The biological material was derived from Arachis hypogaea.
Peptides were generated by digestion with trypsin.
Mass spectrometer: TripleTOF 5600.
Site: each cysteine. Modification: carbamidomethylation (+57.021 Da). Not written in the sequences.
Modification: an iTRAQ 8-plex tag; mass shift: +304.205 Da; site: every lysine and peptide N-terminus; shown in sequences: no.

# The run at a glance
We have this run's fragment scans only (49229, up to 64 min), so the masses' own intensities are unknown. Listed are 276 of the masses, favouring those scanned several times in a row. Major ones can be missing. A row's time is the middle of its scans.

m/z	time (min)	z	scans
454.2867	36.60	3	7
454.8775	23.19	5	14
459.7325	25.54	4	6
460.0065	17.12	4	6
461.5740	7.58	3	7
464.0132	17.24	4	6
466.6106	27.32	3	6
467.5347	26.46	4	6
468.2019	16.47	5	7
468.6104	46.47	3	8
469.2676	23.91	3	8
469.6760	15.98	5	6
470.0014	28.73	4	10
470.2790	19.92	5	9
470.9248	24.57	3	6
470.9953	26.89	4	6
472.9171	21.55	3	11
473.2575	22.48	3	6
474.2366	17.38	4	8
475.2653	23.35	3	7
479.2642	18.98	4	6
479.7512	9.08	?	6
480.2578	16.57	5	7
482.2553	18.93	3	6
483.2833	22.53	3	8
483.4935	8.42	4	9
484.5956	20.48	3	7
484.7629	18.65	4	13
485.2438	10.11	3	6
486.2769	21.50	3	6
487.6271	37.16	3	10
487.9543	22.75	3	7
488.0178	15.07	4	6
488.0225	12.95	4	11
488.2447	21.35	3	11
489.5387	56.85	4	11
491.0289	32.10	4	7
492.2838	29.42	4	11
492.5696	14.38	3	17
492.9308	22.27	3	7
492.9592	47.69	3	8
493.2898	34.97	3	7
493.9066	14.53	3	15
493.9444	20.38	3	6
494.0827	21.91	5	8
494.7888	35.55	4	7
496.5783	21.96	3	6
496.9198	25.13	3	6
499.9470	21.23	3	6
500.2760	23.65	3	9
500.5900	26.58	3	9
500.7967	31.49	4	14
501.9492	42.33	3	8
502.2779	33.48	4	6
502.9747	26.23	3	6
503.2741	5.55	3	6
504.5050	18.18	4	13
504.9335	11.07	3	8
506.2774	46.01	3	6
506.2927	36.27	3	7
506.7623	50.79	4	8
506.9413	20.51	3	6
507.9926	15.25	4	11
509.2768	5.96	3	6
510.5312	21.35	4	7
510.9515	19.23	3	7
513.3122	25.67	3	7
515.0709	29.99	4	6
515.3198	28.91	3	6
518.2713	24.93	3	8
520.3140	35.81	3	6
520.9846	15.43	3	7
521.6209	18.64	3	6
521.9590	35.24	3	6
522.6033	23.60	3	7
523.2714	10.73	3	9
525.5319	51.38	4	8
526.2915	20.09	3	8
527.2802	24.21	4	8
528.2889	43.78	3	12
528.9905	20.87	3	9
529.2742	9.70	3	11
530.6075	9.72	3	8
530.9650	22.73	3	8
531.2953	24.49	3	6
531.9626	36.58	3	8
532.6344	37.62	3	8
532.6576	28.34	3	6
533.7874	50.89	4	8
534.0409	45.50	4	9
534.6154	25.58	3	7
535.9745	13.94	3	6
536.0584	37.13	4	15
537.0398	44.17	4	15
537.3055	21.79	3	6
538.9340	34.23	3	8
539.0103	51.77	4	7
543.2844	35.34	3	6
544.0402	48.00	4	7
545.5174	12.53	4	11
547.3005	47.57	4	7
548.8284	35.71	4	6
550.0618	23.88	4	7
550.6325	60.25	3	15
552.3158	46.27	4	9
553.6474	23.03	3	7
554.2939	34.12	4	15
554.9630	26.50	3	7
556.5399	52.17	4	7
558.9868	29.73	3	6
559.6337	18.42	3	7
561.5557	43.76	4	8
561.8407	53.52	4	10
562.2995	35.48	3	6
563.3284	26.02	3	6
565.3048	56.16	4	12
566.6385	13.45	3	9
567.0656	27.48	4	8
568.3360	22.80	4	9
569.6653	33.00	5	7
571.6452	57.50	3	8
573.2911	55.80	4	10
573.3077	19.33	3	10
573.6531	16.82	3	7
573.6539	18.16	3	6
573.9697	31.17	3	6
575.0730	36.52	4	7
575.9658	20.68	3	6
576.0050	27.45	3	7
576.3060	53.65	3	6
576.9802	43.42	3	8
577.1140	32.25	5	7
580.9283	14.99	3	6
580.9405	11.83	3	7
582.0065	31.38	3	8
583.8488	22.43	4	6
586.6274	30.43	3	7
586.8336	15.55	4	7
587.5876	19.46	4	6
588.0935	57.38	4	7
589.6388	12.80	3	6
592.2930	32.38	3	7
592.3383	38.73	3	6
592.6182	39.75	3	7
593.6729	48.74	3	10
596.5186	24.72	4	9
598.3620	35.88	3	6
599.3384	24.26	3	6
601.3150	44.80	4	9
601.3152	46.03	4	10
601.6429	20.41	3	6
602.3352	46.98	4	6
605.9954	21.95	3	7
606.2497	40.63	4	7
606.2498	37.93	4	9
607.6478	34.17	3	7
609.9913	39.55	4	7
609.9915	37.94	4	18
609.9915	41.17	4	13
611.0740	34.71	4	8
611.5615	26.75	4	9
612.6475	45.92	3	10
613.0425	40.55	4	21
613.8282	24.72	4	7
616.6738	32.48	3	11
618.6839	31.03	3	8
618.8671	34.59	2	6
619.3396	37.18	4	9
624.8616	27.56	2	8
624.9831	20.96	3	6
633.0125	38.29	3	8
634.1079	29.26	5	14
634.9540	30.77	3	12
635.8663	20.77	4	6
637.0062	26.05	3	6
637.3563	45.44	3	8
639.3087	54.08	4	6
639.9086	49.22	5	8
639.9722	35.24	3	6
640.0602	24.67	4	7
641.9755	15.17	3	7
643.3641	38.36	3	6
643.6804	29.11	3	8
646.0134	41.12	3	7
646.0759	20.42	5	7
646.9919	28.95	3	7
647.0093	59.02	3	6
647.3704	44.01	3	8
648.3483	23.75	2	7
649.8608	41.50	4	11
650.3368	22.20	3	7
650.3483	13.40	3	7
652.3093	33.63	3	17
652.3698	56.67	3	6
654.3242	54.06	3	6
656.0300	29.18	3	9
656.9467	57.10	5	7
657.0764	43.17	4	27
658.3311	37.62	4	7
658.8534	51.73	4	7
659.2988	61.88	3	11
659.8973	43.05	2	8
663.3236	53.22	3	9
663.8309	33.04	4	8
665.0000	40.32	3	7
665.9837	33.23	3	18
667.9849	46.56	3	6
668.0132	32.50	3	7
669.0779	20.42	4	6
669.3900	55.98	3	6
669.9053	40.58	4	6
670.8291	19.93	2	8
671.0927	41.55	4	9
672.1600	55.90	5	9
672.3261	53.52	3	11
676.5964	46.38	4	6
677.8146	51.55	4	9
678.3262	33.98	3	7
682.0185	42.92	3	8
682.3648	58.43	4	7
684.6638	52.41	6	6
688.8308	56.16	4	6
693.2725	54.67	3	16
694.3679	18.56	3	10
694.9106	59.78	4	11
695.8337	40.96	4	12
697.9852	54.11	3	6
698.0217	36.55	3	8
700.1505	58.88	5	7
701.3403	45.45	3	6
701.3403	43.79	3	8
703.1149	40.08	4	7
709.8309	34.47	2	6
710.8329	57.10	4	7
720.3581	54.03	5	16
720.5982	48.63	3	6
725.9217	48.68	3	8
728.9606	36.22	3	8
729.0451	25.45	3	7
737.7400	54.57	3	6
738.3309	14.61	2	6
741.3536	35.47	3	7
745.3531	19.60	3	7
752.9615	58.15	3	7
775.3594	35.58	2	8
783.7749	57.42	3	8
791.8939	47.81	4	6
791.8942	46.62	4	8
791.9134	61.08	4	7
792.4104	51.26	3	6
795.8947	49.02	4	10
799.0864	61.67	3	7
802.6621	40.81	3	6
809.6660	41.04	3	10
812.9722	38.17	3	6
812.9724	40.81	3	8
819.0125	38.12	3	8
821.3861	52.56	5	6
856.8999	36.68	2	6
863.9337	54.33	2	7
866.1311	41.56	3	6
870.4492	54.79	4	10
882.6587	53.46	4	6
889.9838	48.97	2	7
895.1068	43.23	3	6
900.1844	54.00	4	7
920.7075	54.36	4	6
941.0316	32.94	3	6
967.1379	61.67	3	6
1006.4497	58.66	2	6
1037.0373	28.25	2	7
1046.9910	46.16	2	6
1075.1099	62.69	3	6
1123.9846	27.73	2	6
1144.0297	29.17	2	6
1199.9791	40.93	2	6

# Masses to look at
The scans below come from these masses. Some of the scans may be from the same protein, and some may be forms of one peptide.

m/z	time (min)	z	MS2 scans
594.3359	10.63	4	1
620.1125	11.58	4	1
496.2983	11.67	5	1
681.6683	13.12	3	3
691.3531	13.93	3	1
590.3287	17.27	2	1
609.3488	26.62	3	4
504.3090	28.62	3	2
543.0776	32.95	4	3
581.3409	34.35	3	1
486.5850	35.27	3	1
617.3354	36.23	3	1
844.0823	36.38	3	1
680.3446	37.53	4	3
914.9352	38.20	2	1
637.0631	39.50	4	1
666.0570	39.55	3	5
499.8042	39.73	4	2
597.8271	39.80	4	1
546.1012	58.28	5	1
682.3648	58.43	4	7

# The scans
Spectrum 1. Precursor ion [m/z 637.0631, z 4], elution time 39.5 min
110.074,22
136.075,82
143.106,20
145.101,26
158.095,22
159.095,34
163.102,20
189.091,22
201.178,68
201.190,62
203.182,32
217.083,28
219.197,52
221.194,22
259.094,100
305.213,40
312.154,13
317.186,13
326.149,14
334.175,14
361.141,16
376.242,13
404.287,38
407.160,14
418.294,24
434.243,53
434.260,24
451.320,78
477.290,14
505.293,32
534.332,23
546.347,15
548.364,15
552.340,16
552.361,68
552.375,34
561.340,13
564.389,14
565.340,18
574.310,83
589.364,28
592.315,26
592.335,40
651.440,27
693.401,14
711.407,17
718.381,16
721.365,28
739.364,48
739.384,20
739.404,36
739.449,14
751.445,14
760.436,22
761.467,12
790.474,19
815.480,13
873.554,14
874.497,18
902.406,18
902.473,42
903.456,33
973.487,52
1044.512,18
Interpreted peaks:
451.320,y1 +K
552.361,y2 +T
651.440,y3 +V
434.260,b1 +E
505.293,b2 +A
592.315,b3 +S
739.384,b4 +F
902.473,b5 +Y
973.487,b6 +A
1044.512,b7 +A
574.310,b3-H2O
721.365,b4-H2O
477.290,a2
407.160,int. SGFD
136.075,imm Y
305.213,cleaved tag
Possible identities: {"EASFYAASESGFDDLVTK": 0.99}
From: Uncharacterized protein (Ahy_A05g021782, A0A445CYB3)

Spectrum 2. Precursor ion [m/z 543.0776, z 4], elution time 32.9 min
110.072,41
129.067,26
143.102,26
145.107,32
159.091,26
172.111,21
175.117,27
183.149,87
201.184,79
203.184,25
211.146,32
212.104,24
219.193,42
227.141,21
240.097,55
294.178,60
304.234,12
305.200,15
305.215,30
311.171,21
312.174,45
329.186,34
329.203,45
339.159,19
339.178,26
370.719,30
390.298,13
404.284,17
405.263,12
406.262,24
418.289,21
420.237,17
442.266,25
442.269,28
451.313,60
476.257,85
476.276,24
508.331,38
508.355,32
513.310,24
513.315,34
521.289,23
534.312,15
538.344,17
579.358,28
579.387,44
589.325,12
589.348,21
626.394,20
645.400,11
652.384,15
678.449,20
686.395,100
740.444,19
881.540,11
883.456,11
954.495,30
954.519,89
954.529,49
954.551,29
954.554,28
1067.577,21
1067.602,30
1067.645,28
Interpreted peaks:
451.313,y1 +K
508.331,y2 +G
579.387,y3 +A
678.449,y4 +V
442.269,b1 +H
513.310,b2 +A
626.394,b3 +L
740.444,b4 +N
370.719,b4²⁺
954.529,b6 +VD
1067.602,b7 +I
534.312,b7²⁺
110.072,imm H
305.215,cleaved tag
Possible identities: {"HALNVDIPITLVAGK": 0.99}
From: Beta-galactosidase (Ahy_A08g039298, A0A445BVV8)

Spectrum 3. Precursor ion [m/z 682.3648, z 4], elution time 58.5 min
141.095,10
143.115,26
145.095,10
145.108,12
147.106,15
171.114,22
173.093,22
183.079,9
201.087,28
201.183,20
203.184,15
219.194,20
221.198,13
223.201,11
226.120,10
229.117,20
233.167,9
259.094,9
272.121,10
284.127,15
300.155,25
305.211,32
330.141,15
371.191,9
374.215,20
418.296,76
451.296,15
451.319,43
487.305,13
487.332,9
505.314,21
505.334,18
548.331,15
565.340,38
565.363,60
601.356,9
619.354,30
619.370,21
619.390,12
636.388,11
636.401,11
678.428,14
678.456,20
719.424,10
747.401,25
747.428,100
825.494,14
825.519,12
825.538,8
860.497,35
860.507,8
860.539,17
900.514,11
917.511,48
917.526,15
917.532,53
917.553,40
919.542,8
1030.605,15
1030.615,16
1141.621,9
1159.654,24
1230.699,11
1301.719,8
Interpreted peaks:
451.319,y1 +K
565.363,y2 +N
678.456,y3 +L
825.519,y4 +F
418.296,b1 +L
505.334,b2 +S
619.370,b3 +N
747.428,b4 +Q
860.507,b5 +L
917.532,b6 +G
1030.615,b7 +L
1159.654,b8 +E
1230.699,b9 +A
1301.719,b10 +A
548.331,y2-NH3
487.305,b2-H2O
601.356,b3-H2O
900.514,b6-NH3
1141.621,b8-H2O
719.424,a4
272.121,int. EAA
300.155,int. GLE
330.141,int. SNQ
371.191,int. GLEA
305.211,cleaved tag
Possible identities: {"LSNQLGLEAAVEATAEFLNK": 0.99}
From: pyruvate decarboxylase (Ahy_A04g019093, A0A445DF95)

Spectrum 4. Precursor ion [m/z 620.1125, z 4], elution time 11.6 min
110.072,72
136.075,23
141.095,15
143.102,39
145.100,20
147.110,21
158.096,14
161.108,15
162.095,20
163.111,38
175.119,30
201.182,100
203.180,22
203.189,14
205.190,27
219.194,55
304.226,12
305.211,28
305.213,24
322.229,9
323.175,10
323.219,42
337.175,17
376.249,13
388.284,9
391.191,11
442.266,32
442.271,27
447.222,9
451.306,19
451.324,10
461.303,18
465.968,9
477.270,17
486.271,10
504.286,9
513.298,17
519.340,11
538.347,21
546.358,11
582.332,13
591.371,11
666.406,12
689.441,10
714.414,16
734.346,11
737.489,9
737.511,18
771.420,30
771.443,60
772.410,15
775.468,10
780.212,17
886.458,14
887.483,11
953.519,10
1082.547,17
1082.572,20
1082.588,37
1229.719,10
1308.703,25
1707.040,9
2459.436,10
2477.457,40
Interpreted peaks:
175.119,y1 +R
391.191,y3 +SE
504.286,y4 +L
714.414,y6 +PL
771.443,y7 +G
886.458,y8 +D
1082.588,y10 +PV
1308.703,y12 +PE
737.511,b1 +K
465.968,b4³⁺ +KPE
1707.040,b7 +PVD
158.096,y1-NH3
486.271,y4-H2O
689.441,b4-H2O²⁺
2477.457,precursor
305.213,cleaved tag
Possible identities: {"KKPEPVDGPLLSER": 0.99}
From: ABC transporter domain-containing protein (Ahy_A09g046760, A0A445BQQ8)

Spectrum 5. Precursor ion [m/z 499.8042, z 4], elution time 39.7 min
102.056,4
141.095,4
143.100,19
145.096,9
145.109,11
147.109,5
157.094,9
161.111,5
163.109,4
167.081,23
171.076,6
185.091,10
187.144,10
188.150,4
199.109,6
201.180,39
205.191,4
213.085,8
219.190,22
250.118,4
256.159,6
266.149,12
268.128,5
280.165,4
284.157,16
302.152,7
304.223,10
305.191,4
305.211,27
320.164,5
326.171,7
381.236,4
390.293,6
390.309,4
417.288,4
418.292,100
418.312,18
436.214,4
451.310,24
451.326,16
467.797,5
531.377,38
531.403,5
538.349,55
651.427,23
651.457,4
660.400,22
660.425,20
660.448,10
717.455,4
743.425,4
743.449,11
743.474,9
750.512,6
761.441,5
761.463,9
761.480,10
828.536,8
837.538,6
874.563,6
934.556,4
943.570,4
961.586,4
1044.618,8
Interpreted peaks:
451.326,y1 +K
538.349,y2 +S
651.427,y3 +L
750.512,y4 +V
837.538,y5 +S
934.556,y6 +P
467.797,y6²⁺
418.292,b1 +L
531.377,b2 +I
660.425,b3 +E
761.463,b4 +T
874.563,b5 +L
961.586,b6 +S
660.400,y10-NH3²⁺
743.449,b4-H2O
943.570,b6-H2O
1044.618,b7-H2O
390.309,a1
157.094,int. PS-CO
167.081,int. PS-H2O
185.091,int. PS
199.109,int. TP
266.149,int. PSV-H2O
284.157,int. PSV
102.056,imm E
305.211,cleaved tag
Possible identities: {"LIETLSTPSVLSK": 0.99}
From: WPP domain-containing protein (Ahy_Scaffold7g108285, A0A444WNW6)

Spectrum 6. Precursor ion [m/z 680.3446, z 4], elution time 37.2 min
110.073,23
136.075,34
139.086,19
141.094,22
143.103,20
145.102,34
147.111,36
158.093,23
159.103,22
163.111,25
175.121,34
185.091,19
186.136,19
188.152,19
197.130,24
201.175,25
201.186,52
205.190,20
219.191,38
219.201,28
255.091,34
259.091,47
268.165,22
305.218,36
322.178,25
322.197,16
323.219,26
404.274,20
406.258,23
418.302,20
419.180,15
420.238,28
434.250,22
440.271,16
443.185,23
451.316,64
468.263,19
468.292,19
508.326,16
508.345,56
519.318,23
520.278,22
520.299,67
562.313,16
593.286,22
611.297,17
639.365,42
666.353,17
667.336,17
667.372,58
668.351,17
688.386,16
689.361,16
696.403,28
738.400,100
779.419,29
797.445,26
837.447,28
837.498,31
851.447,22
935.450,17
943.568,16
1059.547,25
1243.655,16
Interpreted peaks:
451.316,y1 +K
508.345,y2 +G
639.365,y3 +M
696.403,y4 +G
797.445,y5 +T
1059.547,y7 +DF
1243.655,y9 +AI
406.258,b1 +T
520.299,b2 +N
667.372,b3 +F
738.400,b4 +A
837.498,b5 +V
779.419,y5-H2O
268.165,int. AVP
443.185,int. PSGSN
Possible identities: {"TNFAVPSGSNPVAIDFTGMGK": 0.99}
From: Beta-galactosidase (Ahy_A08g039298, A0A445BVV8)

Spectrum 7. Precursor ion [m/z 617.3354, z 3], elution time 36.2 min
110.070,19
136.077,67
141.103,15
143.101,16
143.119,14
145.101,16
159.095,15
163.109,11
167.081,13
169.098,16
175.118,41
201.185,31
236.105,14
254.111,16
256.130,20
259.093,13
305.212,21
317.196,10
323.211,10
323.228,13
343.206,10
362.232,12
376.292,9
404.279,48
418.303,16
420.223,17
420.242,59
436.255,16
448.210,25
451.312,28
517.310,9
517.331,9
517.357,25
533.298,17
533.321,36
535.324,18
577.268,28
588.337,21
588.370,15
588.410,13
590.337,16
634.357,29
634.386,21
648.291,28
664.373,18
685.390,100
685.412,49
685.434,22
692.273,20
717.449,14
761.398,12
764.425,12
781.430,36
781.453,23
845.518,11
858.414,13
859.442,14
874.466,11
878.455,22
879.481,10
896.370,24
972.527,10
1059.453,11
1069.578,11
Interpreted peaks:
175.118,y1 +R
317.196,y3 +AA
159.095,y3²⁺
517.310,y5 +SL
588.337,y6 +A
685.390,y7 +P
343.206,y7²⁺
972.527,y10 +SSI
1069.578,y11 +P
535.324,y11²⁺
420.242,b1 +D
533.321,b2 +L
634.386,b3 +T
781.430,b4 +F
781.453,y8-NH3
256.130,int. PAS
305.212,cleaved tag
Possible identities: {"DLTFPSSIPASLAAR": 0.99}
From: non-specific serine/threonine protein kinase (Ahy_B01g051429, A0A445ALT2)

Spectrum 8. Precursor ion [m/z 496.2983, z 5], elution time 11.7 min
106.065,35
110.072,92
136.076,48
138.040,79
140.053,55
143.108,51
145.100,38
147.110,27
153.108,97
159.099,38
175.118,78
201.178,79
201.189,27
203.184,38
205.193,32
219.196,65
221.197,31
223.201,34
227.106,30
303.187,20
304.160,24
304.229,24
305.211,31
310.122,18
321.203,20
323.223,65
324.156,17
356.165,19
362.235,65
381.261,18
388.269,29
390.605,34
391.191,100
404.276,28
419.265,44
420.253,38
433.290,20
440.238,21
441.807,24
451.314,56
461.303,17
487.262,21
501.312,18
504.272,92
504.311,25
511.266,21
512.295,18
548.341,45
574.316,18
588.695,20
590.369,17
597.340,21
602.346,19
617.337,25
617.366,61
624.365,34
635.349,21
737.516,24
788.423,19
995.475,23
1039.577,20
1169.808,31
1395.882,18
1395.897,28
Same neutral mass as scan 4, in a different charge state and at about the same time. The peaks in common include scan 4's b1, y1 and y3.
Interpreted peaks:
175.118,y1 +R
304.160,y2 +E
391.191,y3 +S
504.272,y4 +L
617.366,y5 +L
737.516,b1 +K
1169.808,b2 +K
390.605,b2³⁺
1395.897,b4 +PE
588.695,b8³⁺
324.156,int. PEP
305.211,cleaved tag
Possible identities: {"KKPEPVDGPLLSER": 0.99}
From: ABC transporter domain-containing protein (Ahy_A09g046760, A0A445BQQ8)

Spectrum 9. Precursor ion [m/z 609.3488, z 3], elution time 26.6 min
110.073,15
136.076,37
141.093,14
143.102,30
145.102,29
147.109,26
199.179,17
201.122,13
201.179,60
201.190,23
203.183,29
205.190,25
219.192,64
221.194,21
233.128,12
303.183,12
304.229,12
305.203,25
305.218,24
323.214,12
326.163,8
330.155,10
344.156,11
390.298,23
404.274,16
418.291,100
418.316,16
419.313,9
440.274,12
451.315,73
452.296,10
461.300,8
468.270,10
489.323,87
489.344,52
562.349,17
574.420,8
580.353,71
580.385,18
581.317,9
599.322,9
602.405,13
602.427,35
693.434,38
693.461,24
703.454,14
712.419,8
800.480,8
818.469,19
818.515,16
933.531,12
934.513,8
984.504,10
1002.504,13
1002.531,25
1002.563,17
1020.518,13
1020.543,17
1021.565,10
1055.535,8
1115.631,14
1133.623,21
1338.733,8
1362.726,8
Interpreted peaks:
451.315,y1 +K
580.353,y2 +E
693.434,y3 +I
418.291,b1 +I
489.344,b2 +A
602.427,b3 +L
703.454,b4 +T
818.515,b5 +D
933.531,b6 +N[+0.9840]
1020.543,b7 +S
1133.623,b8 +I
562.349,y2-H2O
800.480,b5-H2O
1002.531,b7-H2O
1115.631,b8-H2O
390.298,a1
574.420,a3
Possible identities: {"IALTDN[+0.9840]SIIEK": 0.98}
From: 60S ribosomal protein (Ahy_B05g074249, A0A444YYB3)

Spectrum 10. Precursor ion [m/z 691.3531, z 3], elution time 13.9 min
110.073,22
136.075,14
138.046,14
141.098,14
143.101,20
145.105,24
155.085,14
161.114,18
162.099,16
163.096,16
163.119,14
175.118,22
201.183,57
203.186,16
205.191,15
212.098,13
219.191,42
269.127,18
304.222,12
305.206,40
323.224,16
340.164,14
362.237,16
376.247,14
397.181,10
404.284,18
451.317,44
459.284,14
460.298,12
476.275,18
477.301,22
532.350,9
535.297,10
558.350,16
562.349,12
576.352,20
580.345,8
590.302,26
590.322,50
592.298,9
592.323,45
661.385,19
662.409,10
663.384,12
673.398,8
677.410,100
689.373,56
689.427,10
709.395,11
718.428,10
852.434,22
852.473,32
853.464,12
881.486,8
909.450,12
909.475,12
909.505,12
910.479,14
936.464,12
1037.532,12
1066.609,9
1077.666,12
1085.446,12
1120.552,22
Interpreted peaks:
451.317,y1 +K
580.345,y2 +E
677.410,y3 +P
1066.609,y6 +NQF
362.237,b1 +G
476.275,b2 +N
590.322,b3 +N
689.373,b4 +V
852.434,b5 +Y
909.475,b6 +G
1120.552,b8 +PN
562.349,y2-H2O
661.385,a4
881.486,a6
269.127,int. GPN
340.164,int. PNQ
397.181,int. GPNQ
136.075,imm Y
305.206,cleaved tag
Possible identities: {"GNNVYGPNQFPEK": 0.99}
From: UDP-glucose 4,6-dehydratase (Ahy_A07g037085, A0A445CHU1)

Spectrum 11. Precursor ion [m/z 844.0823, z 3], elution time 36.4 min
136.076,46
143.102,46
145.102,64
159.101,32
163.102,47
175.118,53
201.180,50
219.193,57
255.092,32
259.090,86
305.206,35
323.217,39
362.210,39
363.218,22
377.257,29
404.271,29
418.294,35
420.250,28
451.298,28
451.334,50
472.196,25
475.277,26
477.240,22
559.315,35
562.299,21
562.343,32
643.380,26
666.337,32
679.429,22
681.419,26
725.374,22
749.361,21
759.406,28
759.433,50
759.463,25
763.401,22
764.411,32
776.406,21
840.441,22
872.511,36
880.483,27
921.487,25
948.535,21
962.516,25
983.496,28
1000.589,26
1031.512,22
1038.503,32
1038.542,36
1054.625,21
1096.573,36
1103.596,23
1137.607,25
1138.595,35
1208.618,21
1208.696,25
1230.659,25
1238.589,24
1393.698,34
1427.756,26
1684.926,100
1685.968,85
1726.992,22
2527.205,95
Interpreted peaks:
175.118,y1 +R
559.315,y5
759.433,y7 +SL
872.511,y8 +I
1000.589,y9 +Q
1230.659,y11 +DD
1393.698,y12 +Y
1038.503,b7
1137.607,b8 +V
136.076,imm Y
305.206,cleaved tag
Possible identities: {"NAYGNVDVYDDQISLVGIDR": 0.90}
From: Manganese-dependent ADP-ribose/CDP-alcohol diphosphatase (Ahy_B03g068711, A0A445AAN0)

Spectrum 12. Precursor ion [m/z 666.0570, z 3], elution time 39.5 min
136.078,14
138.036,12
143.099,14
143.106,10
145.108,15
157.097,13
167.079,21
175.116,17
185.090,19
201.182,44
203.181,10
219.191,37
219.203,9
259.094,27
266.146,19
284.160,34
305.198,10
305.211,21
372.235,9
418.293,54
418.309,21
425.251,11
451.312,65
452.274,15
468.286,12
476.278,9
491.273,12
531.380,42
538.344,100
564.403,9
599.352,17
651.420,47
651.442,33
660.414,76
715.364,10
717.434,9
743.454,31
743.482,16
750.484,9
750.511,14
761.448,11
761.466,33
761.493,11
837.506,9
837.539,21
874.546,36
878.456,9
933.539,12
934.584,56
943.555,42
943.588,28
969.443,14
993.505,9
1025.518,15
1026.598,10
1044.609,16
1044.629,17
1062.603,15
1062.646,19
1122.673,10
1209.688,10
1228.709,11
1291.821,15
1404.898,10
Same neutral mass as scan 5, in a different charge state and at about the same time. Recurring here: that scan's b2, b3, b4, b5, y2, y3, y4 and y5.
Interpreted peaks:
451.312,y1 +K
538.344,y2 +S
651.442,y3 +L
750.511,y4 +V
837.539,y5 +S
934.584,y6 +P
1122.673,y8 +ST
418.293,b1 +L
531.380,b2 +I
660.414,b3 +E
761.466,b4 +T
874.546,b5 +L
1062.646,b7 +ST
743.454,b4-H2O
943.588,b6-H2O
1044.629,b7-H2O
1228.709,b9-H2O
157.097,int. PS-CO
167.079,int. PS-H2O
185.090,int. PS
266.146,int. PSV-H2O
284.160,int. PSV
305.211,cleaved tag
Possible identities: {"LIETLSTPSVLSK": 0.99}
From: WPP domain-containing protein (Ahy_Scaffold7g108285, A0A444WNW6)

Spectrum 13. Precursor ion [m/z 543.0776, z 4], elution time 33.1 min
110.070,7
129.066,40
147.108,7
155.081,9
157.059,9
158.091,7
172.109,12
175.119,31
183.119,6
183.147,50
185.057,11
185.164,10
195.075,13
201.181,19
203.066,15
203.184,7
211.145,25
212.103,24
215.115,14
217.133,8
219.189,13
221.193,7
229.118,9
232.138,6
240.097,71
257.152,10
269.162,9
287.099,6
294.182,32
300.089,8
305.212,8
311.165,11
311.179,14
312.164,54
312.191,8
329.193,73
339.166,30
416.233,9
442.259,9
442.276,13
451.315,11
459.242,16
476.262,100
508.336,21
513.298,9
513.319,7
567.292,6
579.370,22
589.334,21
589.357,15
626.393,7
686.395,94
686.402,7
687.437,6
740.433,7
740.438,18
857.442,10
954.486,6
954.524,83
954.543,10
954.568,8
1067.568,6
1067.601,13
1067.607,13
The same precursor as scan 2 and at about the same time. Recurring here: scan 2's b1, b2, b3, b4, b6, b7, y1 and y2.
Interpreted peaks:
451.315,y1 +K
508.336,y2 +G
579.370,y3 +A
442.276,b1 +H
513.319,b2 +A
257.152,b2²⁺
626.393,b3 +L
740.433,b4 +N
954.524,b6 +VD
1067.607,b7 +I
110.070,imm H
305.212,cleaved tag
Possible identities: {"HALNVDIPITLVAGK": 0.99}
From: Beta-galactosidase (Ahy_A08g039298, A0A445BVV8)

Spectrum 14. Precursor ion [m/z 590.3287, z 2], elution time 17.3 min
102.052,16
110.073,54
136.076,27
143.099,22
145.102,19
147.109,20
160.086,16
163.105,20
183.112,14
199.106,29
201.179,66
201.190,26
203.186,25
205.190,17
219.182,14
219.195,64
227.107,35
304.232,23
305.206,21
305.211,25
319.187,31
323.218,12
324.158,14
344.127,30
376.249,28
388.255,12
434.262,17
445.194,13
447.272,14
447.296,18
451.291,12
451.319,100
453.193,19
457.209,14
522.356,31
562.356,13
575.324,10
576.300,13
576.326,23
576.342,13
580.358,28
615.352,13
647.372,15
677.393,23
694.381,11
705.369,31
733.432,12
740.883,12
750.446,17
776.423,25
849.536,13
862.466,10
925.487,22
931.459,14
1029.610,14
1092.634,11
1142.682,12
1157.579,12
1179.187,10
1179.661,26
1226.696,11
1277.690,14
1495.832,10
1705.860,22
Interpreted peaks: nothing assigned
Possible identities: no peptide assigned

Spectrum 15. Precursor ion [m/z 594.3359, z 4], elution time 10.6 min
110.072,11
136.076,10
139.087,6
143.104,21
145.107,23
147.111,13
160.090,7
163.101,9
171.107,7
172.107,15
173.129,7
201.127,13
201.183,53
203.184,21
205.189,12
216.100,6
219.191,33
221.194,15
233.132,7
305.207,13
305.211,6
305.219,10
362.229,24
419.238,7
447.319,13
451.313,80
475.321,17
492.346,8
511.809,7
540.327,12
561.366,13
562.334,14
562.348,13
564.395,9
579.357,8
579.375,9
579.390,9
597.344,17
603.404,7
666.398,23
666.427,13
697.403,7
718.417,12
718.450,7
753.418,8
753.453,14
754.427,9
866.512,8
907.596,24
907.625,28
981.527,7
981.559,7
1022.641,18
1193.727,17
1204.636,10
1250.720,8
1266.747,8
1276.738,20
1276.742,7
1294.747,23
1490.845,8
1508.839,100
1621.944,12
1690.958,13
Interpreted peaks:
451.313,y1 +K
579.375,y2 +Q
666.398,y3 +S
753.453,y4 +S
866.512,y5 +L
981.559,y6 +D
362.229,b1 +G
475.321,b2 +L
907.625,b3 +K
1022.641,b4 +N[+0.9840]
511.809,b4²⁺
540.327,b5²⁺ +G
1193.727,b6 +N
597.344,b6²⁺
1294.747,b7 +T
697.403,b8²⁺ +V
1508.839,b9 +D
1621.944,b10 +L
561.366,y2-H2O
562.348,y2-NH3
1276.742,b7-H2O
1490.845,b9-H2O
1690.958,b11-H2O
447.319,a2
1266.747,a7
216.100,int. NT
305.211,cleaved tag
Possible identities: {"GLKN[+0.9840]GNTVDLSSQK": 0.98}
From: Beta-galactosidase (Ahy_A08g039298, A0A445BVV8)

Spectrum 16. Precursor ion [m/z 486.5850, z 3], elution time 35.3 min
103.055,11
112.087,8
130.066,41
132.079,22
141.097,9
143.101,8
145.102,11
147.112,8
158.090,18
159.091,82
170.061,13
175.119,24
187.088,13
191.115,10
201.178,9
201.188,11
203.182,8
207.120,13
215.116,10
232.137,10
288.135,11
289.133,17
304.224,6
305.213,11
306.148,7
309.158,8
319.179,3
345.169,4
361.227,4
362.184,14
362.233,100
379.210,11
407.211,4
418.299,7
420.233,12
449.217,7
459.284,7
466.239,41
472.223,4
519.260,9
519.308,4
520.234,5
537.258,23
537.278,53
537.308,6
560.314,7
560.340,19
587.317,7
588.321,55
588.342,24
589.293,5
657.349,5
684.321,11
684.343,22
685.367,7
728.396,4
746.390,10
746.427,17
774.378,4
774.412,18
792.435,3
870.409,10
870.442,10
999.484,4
Interpreted peaks:
175.119,y1 +R
232.137,y2 +G
379.210,y3 +F
466.239,y4 +S
537.278,y5 +A
684.343,y6 +F
870.442,y7 +W
999.484,y8 +E
362.233,b1 +G
459.284,b2 +P
588.321,b3 +E
774.412,b4 +W
158.090,y1-NH3
215.116,y2-NH3
362.184,y3-NH3
449.217,y4-NH3
519.260,y5-H2O
520.234,y5-NH3
560.340,a3
288.135,int. FAS-H2O
306.148,int. FAS
112.087,imm R-NH3
159.091,imm W
305.213,cleaved tag
Possible identities: {"GPEWFASFGR": 0.99}
From: NADH dehydrogenase [ubiquinone] flavoprotein 1, mitochondrial (DS421_19g659390, A0A6B9VDM5)

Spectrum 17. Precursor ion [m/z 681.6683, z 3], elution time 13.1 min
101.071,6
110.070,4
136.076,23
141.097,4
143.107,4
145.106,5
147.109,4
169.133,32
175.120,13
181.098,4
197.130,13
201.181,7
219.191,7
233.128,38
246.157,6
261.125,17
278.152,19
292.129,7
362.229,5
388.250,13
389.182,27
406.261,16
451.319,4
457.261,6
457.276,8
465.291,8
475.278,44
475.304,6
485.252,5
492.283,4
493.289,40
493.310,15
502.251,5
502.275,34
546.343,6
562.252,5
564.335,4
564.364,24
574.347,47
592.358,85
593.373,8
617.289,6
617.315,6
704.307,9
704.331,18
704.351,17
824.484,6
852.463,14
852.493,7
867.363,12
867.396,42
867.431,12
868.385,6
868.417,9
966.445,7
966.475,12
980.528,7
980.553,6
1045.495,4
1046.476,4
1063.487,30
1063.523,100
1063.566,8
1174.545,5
Interpreted peaks:
175.120,y1 +R
246.157,y2 +A
502.275,y4 +QQ
617.289,y5 +D
704.331,y6 +S
867.396,y7 +Y
966.475,y8 +V
1063.523,y9 +P
406.261,b1 +T
493.289,b2 +S
592.358,b3 +V
852.463,b5 +PY
980.528,b6 +Q
485.252,y4-NH3
1045.495,y9-H2O
1046.476,y9-NH3
1174.545,y10-NH3
475.278,b2-H2O
574.347,b3-H2O
465.291,a2
564.364,a3
824.484,a5
169.133,int. VP-CO
197.130,int. VP
233.128,int. PY-CO
261.125,int. PY
292.129,int. YQ
389.182,int. PYQ
562.252,int. PVYSD
101.071,imm Q
136.076,imm Y
868.385,y7+i
Possible identities: {"TSVPYQPVYSDQQAR": 0.99}
From: Aconitase/3-isopropylmalate dehydratase large subunit alpha/beta/alpha domain-containing protein (Ahy_A08g041269, A0A445C252)

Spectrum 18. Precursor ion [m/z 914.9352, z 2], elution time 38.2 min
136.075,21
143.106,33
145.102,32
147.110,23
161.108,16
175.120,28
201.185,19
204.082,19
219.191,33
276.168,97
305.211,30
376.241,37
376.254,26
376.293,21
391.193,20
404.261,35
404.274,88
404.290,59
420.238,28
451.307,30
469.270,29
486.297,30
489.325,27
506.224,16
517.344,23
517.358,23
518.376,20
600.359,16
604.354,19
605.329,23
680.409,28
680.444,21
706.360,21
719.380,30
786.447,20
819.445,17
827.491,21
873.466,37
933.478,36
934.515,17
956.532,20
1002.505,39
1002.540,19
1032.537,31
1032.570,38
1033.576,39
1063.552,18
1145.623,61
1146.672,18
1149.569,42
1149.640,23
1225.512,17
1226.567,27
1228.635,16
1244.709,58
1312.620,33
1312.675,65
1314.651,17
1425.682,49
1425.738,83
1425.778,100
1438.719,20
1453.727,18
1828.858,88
Interpreted peaks:
175.120,y1 +R
276.168,y2 +T
391.193,y3 +D
506.224,y4 +D
1225.512,y10
376.254,b1 +A
489.325,b2 +L
604.354,b3 +D
719.380,b4 +D
1063.552,b7 +CIA
1438.719,b10 +LFD
933.478,y8-NH3
305.211,cleaved tag
Possible identities: {"ALDDCIALFDDTR": 0.99}
From: Pectinesterase inhibitor domain-containing protein (Ahy_A06g027063, A0A445CMI9)

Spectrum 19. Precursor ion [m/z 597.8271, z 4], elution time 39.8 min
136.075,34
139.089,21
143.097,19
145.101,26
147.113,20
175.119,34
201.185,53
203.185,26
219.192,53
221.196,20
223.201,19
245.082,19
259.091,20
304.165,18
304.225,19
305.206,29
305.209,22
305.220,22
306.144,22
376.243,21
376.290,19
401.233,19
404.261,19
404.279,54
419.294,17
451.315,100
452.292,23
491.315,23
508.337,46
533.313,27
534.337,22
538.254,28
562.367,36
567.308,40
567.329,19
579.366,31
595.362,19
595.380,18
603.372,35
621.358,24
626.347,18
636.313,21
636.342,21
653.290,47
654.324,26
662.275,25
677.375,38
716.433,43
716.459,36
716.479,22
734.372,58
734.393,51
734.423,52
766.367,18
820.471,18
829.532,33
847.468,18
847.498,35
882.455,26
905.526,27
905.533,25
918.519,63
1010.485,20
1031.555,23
Interpreted peaks:
451.315,y1 +K
579.366,y2 +Q
905.533,y5 +PTQ
404.279,b1 +V
491.315,b2 +S
677.375,b4 +AD
734.393,b5 +G
847.468,b6 +I
918.519,b7 +A
376.290,a1
306.144,int. FTG
305.209,cleaved tag
Possible identities: {"VSADGIAIFTGFPTQQK": 0.99}
From: Uncharacterized protein (Ahy_B06g085880, A0A444YW22)

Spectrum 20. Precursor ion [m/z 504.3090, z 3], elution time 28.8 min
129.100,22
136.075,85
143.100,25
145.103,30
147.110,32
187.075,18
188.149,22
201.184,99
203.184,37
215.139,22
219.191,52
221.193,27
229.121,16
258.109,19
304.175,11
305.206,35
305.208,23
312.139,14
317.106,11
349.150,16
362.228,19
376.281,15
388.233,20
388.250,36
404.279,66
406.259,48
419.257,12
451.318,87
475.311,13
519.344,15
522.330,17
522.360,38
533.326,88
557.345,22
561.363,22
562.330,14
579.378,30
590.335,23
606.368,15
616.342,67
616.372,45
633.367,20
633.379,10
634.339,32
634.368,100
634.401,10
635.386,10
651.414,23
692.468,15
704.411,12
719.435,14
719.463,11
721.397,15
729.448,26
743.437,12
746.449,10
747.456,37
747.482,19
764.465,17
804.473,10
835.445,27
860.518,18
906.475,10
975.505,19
Interpreted peaks:
451.318,y1 +K
522.360,y2 +A
651.414,y3 +E
764.465,y4 +L
404.279,b1 +V
533.326,b2 +E
634.368,b3 +T
747.456,b4 +I
860.518,b5 +L
633.379,y3-H2O
746.449,y4-H2O
616.372,b3-H2O
729.448,b4-H2O
376.281,a1
606.368,a3
719.463,a4
305.208,cleaved tag
Possible identities: {"VETILEAK": 0.99}
From: non-reducing end alpha-L-arabinofuranosidase (Ahy_A06g028806, A0A445CRN7)

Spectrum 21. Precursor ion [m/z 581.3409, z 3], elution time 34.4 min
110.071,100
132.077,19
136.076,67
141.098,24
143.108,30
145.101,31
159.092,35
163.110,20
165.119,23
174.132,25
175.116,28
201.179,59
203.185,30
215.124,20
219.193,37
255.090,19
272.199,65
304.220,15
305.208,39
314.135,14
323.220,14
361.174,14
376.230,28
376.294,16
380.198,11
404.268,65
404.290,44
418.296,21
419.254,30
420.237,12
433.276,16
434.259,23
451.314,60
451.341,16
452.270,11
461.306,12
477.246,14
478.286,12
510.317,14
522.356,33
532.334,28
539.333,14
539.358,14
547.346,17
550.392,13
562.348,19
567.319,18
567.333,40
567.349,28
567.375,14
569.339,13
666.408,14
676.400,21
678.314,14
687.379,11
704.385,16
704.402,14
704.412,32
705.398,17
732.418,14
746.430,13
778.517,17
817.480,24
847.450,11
Interpreted peaks:
451.314,y1 +K
550.392,y2 +V
778.517,y4 +LD
404.290,b1 +V
567.349,b2 +Y
704.402,b3 +H
817.480,b4 +L
539.333,b6²⁺ +FL
376.294,a1
539.358,a2
676.400,a3
110.071,imm H
136.076,imm Y
Possible identities: {"VYHLFLDVK": 0.99}
From: RuvB-like helicase (Ahy_B07g088865, A0A444YFM1)

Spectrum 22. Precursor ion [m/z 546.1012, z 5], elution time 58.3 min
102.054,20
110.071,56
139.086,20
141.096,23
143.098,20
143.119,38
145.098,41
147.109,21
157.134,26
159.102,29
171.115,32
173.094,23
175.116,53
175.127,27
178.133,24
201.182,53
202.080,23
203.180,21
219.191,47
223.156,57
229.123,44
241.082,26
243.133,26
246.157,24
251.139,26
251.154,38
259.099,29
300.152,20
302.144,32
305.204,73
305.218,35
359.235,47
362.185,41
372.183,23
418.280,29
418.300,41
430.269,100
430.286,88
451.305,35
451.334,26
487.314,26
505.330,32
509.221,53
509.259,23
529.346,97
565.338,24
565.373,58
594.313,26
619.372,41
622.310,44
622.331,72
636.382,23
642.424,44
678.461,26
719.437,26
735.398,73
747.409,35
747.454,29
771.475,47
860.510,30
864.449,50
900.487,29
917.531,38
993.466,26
The same neutral mass as scan 3, in a different charge state and at about the same time. Recurring here: that scan's b1, b2, b3, b5, b6, y2 and y3.
Interpreted peaks:
451.305,y1 +K
565.373,y2 +N
678.461,y3 +L
418.300,b1 +L
505.330,b2 +S
619.372,b3 +N
747.409,b4 +Q
860.510,b5 +L
917.531,b6 +G
487.314,b2-H2O
900.487,b6-NH3
719.437,a4
102.054,imm E
Possible identities: {"LSNQLGLEAAVEATAEFLNK": 0.90}
From: pyruvate decarboxylase (Ahy_A04g019093, A0A445DF95)

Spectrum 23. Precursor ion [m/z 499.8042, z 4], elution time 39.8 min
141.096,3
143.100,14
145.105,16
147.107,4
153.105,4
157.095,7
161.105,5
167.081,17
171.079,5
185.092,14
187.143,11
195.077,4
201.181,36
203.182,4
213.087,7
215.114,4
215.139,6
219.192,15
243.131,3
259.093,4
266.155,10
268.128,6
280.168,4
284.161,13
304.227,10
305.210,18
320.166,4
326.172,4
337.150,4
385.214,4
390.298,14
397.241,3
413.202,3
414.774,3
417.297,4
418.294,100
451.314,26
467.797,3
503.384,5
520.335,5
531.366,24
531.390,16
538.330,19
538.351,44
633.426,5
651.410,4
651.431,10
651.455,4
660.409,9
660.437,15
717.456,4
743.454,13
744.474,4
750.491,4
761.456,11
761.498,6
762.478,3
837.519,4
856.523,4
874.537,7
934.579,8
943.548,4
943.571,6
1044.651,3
The same precursor as scan 5 and at about the same time. Shared peaks include scan 5's b2, b3, b4, y1, y2, y3, y5 and y6²⁺.
Interpreted peaks:
451.314,y1 +K
538.351,y2 +S
651.431,y3 +L
750.491,y4 +V
837.519,y5 +S
934.579,y6 +P
467.797,y6²⁺
418.294,b1 +L
531.390,b2 +I
660.437,b3 +E
761.456,b4 +T
874.537,b5 +L
520.335,y2-H2O
633.426,y3-H2O
660.409,y10-NH3²⁺
743.454,b4-H2O
856.523,b5-H2O
943.571,b6-H2O
1044.651,b7-H2O
390.298,a1
503.384,a2
157.095,int. PS-CO
167.081,int. PS-H2O
185.092,int. PS
187.143,int. TL-CO
215.139,int. TL
243.131,int. IE
284.161,int. PSV
397.241,int. PSVL
305.210,cleaved tag
Possible identities: {"LIETLSTPSVLSK": 0.99}
From: WPP domain-containing protein (Ahy_Scaffold7g108285, A0A444WNW6)

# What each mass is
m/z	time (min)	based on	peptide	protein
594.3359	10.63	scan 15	GLKN[+0.9840]GNTVDLSSQK	Beta-galactosidase (A0A445BVV8)
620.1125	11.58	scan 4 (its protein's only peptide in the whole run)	KKPEPVDGPLLSER	ABC transporter domain-containing protein (A0A445BQQ8) (rests on one peptide)
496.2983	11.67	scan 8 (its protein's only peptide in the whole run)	KKPEPVDGPLLSER	ABC transporter domain-containing protein (A0A445BQQ8) (rests on one peptide)
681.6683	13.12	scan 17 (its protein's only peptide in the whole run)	TSVPYQPVYSDQQAR	Aconitase/3-isopropylmalate dehydratase large subunit alpha/beta/alpha domain-containing protein (A0A445C252) (rests on one peptide)
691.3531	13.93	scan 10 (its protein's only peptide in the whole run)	GNNVYGPNQFPEK	UDP-glucose 4,6-dehydratase (A0A445CHU1) (rests on one peptide)
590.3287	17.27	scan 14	unlabelled	-
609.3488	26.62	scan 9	IALTDN[+0.9840]SIIEK	60S ribosomal protein (A0A444YYB3)
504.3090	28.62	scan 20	VETILEAK	non-reducing end alpha-L-arabinofuranosidase (A0A445CRN7)
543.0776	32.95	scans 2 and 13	HALNVDIPITLVAGK	Beta-galactosidase (A0A445BVV8)
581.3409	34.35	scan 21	VYHLFLDVK	RuvB-like helicase (A0A444YFM1)
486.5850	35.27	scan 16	GPEWFASFGR	NADH dehydrogenase [ubiquinone] flavoprotein 1, mitochondrial (A0A6B9VDM5)
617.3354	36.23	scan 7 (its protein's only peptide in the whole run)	DLTFPSSIPASLAAR	non-specific serine/threonine protein kinase (A0A445ALT2) (rests on one peptide)
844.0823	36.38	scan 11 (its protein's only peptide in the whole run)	NAYGNVDVYDDQISLVGIDR	Manganese-dependent ADP-ribose/CDP-alcohol diphosphatase (A0A445AAN0) (rests on one peptide)
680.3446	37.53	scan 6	TNFAVPSGSNPVAIDFTGMGK	Beta-galactosidase (A0A445BVV8)
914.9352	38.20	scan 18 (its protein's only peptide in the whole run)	ALDDCIALFDDTR	Pectinesterase inhibitor domain-containing protein (A0A445CMI9) (rests on one peptide)
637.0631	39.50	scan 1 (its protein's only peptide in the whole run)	EASFYAASESGFDDLVTK	Uncharacterized protein (A0A445CYB3) (rests on one peptide)
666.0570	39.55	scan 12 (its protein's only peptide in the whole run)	LIETLSTPSVLSK	WPP domain-containing protein (A0A444WNW6) (rests on one peptide)
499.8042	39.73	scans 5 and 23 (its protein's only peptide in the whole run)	LIETLSTPSVLSK	WPP domain-containing protein (A0A444WNW6) (rests on one peptide)
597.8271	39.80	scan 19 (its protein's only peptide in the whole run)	VSADGIAIFTGFPTQQK	Uncharacterized protein (A0A444YW22) (rests on one peptide)
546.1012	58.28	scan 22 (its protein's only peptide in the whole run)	LSNQLGLEAAVEATAEFLNK	pyruvate decarboxylase (A0A445DF95) (rests on one peptide)
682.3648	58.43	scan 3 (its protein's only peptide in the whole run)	LSNQLGLEAAVEATAEFLNK	pyruvate decarboxylase (A0A445DF95) (rests on one peptide)

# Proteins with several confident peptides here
- Scans 2, 6, 13 and 15: 3 peptides of Beta-galactosidase (Ahy_A08g039298, A0A445BVV8). These scans cover residues 548-562, 596-609 and 648-668 of its 865 residues.